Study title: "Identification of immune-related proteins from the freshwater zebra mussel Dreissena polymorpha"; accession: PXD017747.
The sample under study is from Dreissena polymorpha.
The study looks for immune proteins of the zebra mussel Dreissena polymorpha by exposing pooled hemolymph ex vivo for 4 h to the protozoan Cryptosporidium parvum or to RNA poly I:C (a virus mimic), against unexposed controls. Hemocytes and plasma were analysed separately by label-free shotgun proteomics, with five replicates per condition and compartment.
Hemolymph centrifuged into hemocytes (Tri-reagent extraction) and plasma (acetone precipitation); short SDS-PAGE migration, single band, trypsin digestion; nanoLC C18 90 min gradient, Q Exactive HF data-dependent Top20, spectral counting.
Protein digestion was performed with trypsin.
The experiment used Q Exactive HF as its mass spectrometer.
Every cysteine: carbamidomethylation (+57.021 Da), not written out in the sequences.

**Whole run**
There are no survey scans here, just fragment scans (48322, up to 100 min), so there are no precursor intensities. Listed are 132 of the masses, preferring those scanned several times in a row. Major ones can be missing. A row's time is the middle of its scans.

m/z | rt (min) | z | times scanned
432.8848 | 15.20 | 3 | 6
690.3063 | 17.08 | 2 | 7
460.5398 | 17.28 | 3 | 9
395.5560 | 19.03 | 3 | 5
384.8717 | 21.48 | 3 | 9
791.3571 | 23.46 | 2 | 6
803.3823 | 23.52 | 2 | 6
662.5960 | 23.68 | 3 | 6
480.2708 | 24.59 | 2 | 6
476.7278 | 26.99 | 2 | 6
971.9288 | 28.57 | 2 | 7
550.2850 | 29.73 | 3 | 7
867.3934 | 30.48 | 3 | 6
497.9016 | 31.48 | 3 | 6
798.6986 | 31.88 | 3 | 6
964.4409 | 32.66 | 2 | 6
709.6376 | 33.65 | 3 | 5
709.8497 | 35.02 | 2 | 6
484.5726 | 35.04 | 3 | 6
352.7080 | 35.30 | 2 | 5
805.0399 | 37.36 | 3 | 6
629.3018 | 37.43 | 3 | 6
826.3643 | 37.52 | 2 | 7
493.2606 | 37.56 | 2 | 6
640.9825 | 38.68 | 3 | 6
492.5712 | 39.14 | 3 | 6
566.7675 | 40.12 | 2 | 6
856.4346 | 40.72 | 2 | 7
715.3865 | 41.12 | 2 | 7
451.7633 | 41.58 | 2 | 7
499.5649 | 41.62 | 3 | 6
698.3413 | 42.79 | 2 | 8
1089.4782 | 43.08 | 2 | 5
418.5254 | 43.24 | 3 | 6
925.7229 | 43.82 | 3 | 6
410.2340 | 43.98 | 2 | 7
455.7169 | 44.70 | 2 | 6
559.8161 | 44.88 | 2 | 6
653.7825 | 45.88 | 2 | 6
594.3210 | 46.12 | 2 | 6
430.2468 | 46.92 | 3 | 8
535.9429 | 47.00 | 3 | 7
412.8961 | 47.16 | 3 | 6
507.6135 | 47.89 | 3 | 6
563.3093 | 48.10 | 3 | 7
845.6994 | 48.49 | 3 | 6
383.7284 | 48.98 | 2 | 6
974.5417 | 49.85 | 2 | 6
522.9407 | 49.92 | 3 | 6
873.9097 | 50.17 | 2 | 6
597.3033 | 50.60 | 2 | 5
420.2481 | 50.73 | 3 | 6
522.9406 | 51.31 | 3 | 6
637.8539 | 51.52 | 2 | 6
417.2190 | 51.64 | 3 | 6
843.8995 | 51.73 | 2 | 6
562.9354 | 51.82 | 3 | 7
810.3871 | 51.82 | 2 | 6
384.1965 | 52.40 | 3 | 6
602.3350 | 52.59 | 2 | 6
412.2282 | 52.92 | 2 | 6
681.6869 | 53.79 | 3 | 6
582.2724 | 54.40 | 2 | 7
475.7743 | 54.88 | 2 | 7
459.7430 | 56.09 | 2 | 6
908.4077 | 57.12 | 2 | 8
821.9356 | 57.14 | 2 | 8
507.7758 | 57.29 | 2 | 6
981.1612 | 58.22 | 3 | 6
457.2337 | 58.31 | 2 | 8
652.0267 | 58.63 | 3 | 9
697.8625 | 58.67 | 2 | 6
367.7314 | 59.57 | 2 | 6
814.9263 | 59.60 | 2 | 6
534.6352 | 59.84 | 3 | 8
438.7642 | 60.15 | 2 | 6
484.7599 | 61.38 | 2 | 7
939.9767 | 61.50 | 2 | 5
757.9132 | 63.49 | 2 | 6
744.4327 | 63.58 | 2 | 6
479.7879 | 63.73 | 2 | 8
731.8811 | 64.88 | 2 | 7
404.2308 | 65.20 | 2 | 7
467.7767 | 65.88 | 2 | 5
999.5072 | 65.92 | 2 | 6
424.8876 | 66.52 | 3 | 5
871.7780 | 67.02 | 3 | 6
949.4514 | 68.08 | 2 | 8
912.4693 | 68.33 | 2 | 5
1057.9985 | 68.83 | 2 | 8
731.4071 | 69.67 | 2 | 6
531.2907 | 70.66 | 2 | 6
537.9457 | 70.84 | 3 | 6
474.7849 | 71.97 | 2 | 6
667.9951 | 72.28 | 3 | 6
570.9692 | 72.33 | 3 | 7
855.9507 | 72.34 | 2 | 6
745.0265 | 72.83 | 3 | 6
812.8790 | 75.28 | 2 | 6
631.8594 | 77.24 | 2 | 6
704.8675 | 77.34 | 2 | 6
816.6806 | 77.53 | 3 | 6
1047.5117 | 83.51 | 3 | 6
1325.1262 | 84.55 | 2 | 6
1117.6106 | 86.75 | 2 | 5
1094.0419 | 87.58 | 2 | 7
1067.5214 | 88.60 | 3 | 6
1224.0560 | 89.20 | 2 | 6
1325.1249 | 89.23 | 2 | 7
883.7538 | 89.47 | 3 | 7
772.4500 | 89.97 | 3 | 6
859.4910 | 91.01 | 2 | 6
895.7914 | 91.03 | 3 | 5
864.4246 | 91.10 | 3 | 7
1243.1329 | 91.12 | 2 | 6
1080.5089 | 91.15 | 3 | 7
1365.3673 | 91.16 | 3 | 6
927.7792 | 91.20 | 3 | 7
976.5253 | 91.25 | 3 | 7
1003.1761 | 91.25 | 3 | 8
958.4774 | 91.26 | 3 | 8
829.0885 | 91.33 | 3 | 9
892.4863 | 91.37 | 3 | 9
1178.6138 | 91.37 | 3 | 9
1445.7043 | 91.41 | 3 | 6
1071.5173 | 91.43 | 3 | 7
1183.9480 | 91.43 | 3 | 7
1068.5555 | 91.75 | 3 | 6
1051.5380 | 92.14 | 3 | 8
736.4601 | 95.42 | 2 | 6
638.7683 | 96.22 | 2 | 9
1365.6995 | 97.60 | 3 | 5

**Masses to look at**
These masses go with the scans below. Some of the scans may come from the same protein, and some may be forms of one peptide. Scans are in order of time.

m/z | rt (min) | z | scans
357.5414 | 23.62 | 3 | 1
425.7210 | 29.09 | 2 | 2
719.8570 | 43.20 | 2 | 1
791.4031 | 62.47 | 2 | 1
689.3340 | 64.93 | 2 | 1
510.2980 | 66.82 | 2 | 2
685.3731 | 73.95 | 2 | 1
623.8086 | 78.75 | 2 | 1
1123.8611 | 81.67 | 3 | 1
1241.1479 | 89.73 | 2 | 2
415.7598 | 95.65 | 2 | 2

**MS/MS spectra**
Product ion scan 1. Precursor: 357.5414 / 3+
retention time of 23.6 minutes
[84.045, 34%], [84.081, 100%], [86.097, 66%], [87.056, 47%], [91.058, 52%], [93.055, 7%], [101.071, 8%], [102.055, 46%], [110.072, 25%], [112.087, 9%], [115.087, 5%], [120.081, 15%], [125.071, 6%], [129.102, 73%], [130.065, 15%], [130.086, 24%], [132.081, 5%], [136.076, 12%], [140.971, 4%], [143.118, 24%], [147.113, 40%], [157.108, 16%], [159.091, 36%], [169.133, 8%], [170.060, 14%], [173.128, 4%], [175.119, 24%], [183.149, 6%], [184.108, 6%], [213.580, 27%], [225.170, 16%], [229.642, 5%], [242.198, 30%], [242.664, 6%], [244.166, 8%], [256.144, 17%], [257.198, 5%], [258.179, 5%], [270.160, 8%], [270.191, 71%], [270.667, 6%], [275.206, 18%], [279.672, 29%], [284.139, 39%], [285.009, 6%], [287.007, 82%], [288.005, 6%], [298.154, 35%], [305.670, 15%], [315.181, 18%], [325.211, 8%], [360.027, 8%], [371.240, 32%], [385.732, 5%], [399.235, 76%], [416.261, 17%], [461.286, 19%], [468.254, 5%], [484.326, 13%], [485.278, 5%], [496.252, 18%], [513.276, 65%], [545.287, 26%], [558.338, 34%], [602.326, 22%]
Candidate: RLENPWKK
Match confidence: near certain
Fragment annotation:
y1 147.113
y2 275.206
y3 461.286
y4 558.338
y4²⁺ 279.672
b2 270.191
b3 399.235
b4 513.276
b5²⁺ 305.670
y1-H2O 129.102
y1-NH3 130.086
y2-H2O 257.198
y2-NH3 258.179
b4-NH3 496.252
a2 242.198
a3 371.240
a4 485.278
imm(E-H2O) 84.045
imm(K-NH3) 84.081
imm(L/I) 86.097
imm(N) 87.056
imm(E) 102.055
imm(R-NH3) 112.087
imm(W) 159.091

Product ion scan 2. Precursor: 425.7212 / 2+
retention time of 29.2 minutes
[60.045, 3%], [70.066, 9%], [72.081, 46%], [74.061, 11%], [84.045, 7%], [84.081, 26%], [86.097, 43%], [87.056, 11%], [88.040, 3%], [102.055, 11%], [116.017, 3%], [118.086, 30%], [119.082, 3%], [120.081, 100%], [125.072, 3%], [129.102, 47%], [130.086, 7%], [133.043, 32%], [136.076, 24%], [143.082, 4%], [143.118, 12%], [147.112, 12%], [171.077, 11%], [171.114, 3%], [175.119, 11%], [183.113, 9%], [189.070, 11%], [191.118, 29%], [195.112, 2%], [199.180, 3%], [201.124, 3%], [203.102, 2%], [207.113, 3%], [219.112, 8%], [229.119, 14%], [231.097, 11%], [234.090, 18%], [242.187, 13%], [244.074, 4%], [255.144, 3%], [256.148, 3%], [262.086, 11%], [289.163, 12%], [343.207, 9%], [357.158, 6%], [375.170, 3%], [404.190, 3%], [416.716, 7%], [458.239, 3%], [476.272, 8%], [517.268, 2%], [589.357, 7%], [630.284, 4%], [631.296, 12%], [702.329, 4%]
Candidate: no reliable match

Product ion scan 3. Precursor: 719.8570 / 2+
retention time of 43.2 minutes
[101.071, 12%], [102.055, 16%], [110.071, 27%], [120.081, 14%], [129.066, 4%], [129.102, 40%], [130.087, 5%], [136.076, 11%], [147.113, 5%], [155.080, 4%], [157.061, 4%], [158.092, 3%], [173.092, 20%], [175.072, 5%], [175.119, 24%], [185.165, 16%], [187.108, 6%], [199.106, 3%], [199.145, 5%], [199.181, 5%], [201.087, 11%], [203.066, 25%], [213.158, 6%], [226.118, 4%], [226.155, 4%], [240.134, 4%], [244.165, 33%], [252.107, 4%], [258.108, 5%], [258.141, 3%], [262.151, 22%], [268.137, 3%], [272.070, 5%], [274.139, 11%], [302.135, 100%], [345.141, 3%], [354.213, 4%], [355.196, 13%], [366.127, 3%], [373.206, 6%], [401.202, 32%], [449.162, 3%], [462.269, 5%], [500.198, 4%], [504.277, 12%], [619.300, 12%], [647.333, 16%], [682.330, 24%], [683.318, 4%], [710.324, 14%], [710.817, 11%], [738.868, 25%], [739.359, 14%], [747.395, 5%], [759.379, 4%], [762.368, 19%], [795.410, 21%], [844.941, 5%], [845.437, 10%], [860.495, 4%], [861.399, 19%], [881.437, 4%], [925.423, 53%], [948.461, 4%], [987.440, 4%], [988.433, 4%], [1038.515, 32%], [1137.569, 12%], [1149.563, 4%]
Candidate: SDVVIYDSTSQPK
Match confidence: near certain
Fragment annotation:
y1 147.113
y2 244.165
y6 647.333
y7 762.368
y8 925.423
y9 1038.515
y10 1137.569
b2 203.066
b3 302.135
b4 401.202
y1-H2O 129.102
y1-NH3 130.087
y2-H2O 226.155
y3-H2O 354.213
y3-NH3 355.196
b8-H2O 861.399
a2 175.072
a3 274.139
a4 373.206
int(VI-CO) 185.165
int(VV) 199.145
int(VI) 213.158
int(QP) 226.118
int(YDS) 366.127
imm(Q) 101.071
imm(Y) 136.076

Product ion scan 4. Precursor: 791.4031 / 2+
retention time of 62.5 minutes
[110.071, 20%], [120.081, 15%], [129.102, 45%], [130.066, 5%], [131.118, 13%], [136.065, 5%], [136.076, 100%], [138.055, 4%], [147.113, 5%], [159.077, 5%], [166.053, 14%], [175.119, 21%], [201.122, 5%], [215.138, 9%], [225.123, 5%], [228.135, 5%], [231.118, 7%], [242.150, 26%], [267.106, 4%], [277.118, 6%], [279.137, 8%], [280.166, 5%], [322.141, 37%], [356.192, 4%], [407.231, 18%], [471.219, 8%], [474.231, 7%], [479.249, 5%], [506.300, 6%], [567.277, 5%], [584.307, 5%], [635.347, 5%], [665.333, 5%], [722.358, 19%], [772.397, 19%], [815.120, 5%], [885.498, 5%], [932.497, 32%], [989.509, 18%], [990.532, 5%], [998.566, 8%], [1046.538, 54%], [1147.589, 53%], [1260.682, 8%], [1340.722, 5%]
Candidate: TGYLTGGPLGSQQFR
Match confidence: near certain
Fragment annotation:
y1 175.119
y5 665.333
y6 722.358
y8 932.497
y9 989.509
y10 1046.538
y11 1147.589
y12 1260.682
b2 159.077
b3 322.141
int(LT) 215.138
imm(F) 120.081
imm(Y) 136.076

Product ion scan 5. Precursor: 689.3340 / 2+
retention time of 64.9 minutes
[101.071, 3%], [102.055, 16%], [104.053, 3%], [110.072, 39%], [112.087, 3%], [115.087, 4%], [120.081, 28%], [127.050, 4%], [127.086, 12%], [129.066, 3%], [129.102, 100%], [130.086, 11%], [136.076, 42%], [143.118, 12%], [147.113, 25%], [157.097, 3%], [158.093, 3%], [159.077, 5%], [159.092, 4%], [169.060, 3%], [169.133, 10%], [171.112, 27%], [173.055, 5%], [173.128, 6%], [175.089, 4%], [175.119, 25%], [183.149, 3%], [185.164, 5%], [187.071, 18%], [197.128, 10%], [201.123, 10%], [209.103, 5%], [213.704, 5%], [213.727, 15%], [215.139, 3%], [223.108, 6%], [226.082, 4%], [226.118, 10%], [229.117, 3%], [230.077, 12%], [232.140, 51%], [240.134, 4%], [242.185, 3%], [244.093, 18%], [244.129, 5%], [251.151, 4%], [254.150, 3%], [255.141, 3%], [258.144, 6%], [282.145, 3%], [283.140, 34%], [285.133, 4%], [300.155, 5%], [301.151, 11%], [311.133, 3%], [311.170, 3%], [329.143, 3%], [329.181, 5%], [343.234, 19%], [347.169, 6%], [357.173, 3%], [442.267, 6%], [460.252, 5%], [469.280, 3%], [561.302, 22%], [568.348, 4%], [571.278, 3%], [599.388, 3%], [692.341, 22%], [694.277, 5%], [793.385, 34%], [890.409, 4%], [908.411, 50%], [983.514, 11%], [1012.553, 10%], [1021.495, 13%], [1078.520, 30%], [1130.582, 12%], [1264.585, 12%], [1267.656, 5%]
Candidate: LGEGLDTMTLDGR
Match confidence: very likely
Fragment annotation:
y1 175.119
y2 232.140
y3 347.169
y4 460.252
y5 561.302
y6 692.341
y7 793.385
y8 908.411
y9 1021.495
y10 1078.520
y12 1264.585
b2 171.112
b3 300.155
b4 357.173
y1-NH3 158.093
y8-H2O 890.409
b3-H2O 282.145
a2 143.118
a4 329.181
int(GEG-H2O) 226.082
int(GEG) 244.093
imm(E) 102.055
imm(M) 104.053
imm(R-NH3) 112.087
Further peaks fit a co-eluting peptide: GDGVVTGVIHFTQEGPGAPVK, charge 3, m/z 689.03; its peaks: y1 147.113, b2 173.055, b3 230.077, b4 329.143, y3 343.234, y6 568.348, y10 983.514, y11 1130.582

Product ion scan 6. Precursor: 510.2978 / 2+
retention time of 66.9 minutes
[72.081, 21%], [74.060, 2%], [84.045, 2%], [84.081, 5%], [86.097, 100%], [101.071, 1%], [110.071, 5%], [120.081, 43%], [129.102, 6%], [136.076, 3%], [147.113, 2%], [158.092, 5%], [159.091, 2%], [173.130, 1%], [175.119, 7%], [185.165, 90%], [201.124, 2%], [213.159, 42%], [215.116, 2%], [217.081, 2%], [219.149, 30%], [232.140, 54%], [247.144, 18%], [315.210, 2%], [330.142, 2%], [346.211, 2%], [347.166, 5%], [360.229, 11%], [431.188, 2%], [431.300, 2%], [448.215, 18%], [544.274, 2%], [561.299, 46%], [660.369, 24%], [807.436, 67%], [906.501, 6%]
Candidate: IVFVLTDGR
Match confidence: near certain
Fragment annotation:
y1 175.119
y2 232.140
y3 347.166
y4 448.215
y5 561.299
y6 660.369
y7 807.436
y8 906.501
b2 213.159
b3 360.229
y1-NH3 158.092
y2-NH3 215.116
y3-NH3 330.142
y4-NH3 431.188
y5-NH3 544.274
a2 185.165
int(TD) 217.081
int(VF-CO) 219.149
int(VF) 247.144
int(VFV) 346.211
imm(V) 72.081
imm(T) 74.060
imm(L/I) 86.097
imm(F) 120.081

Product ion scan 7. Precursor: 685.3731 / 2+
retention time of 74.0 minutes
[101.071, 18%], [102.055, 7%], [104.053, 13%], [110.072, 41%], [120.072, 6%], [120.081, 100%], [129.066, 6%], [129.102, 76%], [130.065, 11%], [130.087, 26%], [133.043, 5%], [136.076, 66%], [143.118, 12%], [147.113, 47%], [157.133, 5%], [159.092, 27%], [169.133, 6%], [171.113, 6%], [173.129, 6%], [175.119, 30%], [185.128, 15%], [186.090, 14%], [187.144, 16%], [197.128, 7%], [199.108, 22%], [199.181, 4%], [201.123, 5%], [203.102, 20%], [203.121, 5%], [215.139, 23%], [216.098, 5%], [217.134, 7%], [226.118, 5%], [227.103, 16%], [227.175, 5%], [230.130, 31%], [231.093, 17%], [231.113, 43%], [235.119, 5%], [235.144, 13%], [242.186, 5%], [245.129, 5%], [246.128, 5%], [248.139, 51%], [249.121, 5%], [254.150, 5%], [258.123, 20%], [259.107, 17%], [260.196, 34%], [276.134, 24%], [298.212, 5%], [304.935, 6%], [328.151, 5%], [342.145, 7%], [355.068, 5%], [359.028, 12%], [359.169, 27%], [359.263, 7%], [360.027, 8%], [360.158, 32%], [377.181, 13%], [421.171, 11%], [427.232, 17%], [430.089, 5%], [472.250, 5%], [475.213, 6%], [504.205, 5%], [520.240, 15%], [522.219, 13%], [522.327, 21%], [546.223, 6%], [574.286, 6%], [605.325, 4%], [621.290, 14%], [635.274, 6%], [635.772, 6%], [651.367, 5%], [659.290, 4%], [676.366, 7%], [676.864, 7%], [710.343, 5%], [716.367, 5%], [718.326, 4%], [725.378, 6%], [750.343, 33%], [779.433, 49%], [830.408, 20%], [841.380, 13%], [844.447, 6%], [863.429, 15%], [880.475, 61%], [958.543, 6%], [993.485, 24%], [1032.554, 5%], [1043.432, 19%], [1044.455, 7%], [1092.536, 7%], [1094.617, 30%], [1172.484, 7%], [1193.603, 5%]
Candidate: QFTLTGAEYVLK
Match confidence: near certain
Fragment annotation:
y1 147.113
y2 260.196
y3 359.263
y4 522.327
y5 651.367
y7 779.433
y8 880.475
y10 1094.617
b2 276.134
b3 377.181
y1-H2O 129.102
y1-NH3 130.087
y2-H2O 242.186
b2-H2O 258.123
b2-NH3 259.107
b3-H2O 359.169
b3-NH3 360.158
b4-H2O 472.250
b5-NH3 574.286
b8-H2O 830.408
b10-H2O 1092.536
a1 101.071
a2 248.139
parent-H2O²⁺ 676.366
parent-NH3²⁺ 676.864
int(GA) 129.066
int(TL-CO) 187.144
int(TL) 215.139
int(FT-H2O) 231.113
int(FT) 249.121
int(GAEY) 421.171
imm(E) 102.055
imm(F) 120.081
imm(Y) 136.076
Further peaks fit a co-eluting peptide: VPESDMWWYR, charge 2, m/z 684.81; its peaks: y1 175.119, b2 197.128, y4 710.343, y5 841.380, y7 1043.432, y8 1172.484

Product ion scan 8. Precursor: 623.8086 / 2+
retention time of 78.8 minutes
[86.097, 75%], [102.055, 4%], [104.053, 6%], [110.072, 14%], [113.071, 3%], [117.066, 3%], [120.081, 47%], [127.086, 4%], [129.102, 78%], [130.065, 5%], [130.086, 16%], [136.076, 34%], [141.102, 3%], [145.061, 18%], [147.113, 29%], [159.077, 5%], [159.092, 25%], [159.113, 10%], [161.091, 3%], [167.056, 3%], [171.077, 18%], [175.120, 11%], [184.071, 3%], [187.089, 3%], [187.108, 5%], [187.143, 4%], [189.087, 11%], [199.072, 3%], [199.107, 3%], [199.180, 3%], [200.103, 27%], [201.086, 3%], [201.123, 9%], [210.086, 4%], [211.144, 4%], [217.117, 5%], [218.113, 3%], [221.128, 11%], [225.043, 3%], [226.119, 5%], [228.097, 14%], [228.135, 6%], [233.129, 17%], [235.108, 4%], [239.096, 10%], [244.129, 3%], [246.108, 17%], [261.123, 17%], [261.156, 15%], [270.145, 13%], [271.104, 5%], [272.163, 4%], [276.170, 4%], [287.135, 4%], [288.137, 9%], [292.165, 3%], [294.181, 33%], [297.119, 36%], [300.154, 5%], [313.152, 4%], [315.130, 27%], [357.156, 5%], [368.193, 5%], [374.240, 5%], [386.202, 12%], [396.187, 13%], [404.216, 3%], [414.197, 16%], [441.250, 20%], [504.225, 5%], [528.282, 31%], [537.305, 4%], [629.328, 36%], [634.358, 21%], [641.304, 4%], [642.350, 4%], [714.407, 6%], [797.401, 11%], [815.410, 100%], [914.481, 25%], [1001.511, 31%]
Candidate: SGTSVWTSFFK
Match confidence: near certain
Fragment annotation:
y1 147.113
y2 294.181
y3 441.250
y4 528.282
y5 629.328
y6 815.410
y7 914.481
y8 1001.511
b2 145.061
b3 246.108
y1-H2O 129.102
y1-NH3 130.086
y2-H2O 276.170
y6-H2O 797.401
b3-H2O 228.097
b4-H2O 315.130
b5-H2O 414.197
a2 117.066
a3 218.113
int(GT) 159.077
int(SV-CO) 159.113
int(TS-CO) 161.091
int(TS-H2O) 171.077
int(SV) 187.108
int(TS) 189.087
int(SF) 235.108
int(WT) 288.137
imm(F) 120.081
imm(W) 159.092

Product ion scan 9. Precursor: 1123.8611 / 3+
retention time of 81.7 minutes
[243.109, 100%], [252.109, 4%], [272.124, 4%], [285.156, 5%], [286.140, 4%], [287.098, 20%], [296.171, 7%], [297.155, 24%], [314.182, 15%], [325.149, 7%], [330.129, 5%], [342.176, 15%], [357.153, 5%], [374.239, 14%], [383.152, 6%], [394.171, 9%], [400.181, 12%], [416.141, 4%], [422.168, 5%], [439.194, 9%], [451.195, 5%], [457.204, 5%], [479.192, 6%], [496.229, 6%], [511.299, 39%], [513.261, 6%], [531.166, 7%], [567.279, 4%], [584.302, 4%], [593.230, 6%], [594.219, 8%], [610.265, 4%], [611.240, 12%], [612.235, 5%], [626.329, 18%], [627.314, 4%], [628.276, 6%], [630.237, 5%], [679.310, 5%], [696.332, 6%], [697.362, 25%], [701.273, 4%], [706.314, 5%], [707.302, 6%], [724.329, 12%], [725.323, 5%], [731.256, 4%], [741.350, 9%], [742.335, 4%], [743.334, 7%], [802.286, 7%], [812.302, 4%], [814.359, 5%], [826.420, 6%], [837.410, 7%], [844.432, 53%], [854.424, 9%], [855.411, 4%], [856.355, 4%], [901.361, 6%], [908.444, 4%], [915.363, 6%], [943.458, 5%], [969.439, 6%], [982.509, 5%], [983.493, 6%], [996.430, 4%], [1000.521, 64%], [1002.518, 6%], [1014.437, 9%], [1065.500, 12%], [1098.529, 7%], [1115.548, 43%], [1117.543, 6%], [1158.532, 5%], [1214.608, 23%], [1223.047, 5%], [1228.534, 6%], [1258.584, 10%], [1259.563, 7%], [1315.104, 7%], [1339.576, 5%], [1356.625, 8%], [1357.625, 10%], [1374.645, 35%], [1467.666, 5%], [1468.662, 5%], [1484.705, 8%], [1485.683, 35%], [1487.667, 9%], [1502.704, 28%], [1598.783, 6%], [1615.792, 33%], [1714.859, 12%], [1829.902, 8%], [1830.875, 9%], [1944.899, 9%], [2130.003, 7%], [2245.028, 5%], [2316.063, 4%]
Candidate: GNAVNGDILAEADGQDDVIQCVDGVFADHNLK
Match confidence: likely
Fragment annotation:
y3 374.239
y4 511.299
y5 626.329
y6 697.362
y7 844.432
y9 1000.521
y10 1115.548
y11 1214.608
y12 1374.645
y13 1502.704
y14 1615.792
y15 1714.859
y16 1829.902
y17 1944.899
y19 2130.003
y19²⁺ 1065.500
y20 2245.028
y21 2316.063
y21²⁺ 1158.532
y22²⁺ 1223.047
y23²⁺ 1258.584
y24²⁺ 1315.104
b3 243.109
b4 342.176
b7 628.276
b8 741.350
b9 854.424
y7-H2O 826.420
y9-H2O 982.509
y9-NH3 983.493
y10-NH3 1098.529
y12-H2O 1356.625
y12-NH3 1357.625
y12-NH3²⁺ 679.310
y13-H2O 1484.705
y13-NH3 1485.683
y13-NH3²⁺ 743.334
y14-NH3 1598.783
b4-NH3 325.149
b5-NH3 439.194
b7-H2O 610.265
b7-NH3 611.240
b8-NH3 724.329
b9-NH3 837.410
b10-NH3 908.444
a4 314.182
int(HN) 252.109
int(AEA) 272.124
int(NAV) 285.156
int(GDI) 286.140
int(NGD) 287.098
int(DDV) 330.129
int(NGDI) 400.181
int(DGQD) 416.141

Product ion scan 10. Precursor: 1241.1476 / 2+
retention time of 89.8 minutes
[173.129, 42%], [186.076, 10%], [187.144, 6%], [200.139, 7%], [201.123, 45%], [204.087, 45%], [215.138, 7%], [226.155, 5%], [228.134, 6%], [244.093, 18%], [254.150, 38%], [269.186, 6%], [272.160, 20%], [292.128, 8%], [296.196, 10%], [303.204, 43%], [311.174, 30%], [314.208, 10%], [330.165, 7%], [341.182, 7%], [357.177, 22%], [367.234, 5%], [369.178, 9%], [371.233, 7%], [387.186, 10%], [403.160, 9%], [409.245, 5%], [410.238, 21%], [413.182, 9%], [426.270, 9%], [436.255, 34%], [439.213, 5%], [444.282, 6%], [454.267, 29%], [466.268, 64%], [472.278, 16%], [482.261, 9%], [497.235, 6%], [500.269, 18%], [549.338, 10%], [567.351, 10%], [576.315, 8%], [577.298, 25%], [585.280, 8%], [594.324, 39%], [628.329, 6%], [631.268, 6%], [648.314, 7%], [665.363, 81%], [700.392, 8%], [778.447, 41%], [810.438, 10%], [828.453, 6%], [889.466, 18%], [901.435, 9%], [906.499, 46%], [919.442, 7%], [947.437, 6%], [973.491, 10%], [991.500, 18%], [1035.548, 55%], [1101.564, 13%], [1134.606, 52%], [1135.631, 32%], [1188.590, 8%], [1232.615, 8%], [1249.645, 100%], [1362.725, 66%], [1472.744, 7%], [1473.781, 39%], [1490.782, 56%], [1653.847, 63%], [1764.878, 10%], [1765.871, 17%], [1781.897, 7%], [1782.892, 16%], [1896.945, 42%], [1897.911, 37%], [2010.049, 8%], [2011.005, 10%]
Candidate: no confident match

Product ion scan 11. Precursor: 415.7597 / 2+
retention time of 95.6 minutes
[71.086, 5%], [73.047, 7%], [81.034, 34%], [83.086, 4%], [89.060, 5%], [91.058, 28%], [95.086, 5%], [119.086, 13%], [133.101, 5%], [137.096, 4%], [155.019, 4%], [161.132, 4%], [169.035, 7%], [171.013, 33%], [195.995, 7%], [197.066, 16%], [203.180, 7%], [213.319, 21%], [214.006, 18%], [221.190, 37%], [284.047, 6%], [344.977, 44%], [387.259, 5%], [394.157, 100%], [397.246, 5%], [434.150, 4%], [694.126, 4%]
Candidate: unassigned

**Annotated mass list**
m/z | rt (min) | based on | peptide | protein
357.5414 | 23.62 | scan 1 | RLENPWKK | Acetyl-coenzyme A carboxylase carboxyl transferase subunit beta domain-containing protein (A0A9D4FW99)
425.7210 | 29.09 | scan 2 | no label | -
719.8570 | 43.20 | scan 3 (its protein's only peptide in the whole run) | SDVVIYDSTSQPK | Uncharacterized protein (A0A9D4I708) (rests on one peptide)
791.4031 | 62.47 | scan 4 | TGYLTGGPLGSQQFR | a variant or close relative of Carbonic anhydrase (A0A9D4DYE4)
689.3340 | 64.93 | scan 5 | LGEGLDTMTLDGR | Cytosolic fatty-acid binding proteins domain-containing protein (A0A9D4N4D6)
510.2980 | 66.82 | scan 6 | IVFVLTDGR | VWFA domain-containing protein (A0A9D4QMB7)
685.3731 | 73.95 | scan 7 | QFTLTGAEYVLK | Peptidase A1 domain-containing protein (A0A9D4S1U7)
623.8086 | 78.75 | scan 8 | SGTSVWTSFFK | Sema domain-containing protein (A0A9D4KPX3)
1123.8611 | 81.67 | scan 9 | GNAVNGDILAEADGQDDVIQCVDGVFADHNLK (uncertain) | -
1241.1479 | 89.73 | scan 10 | no label | -
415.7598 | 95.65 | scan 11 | no label | -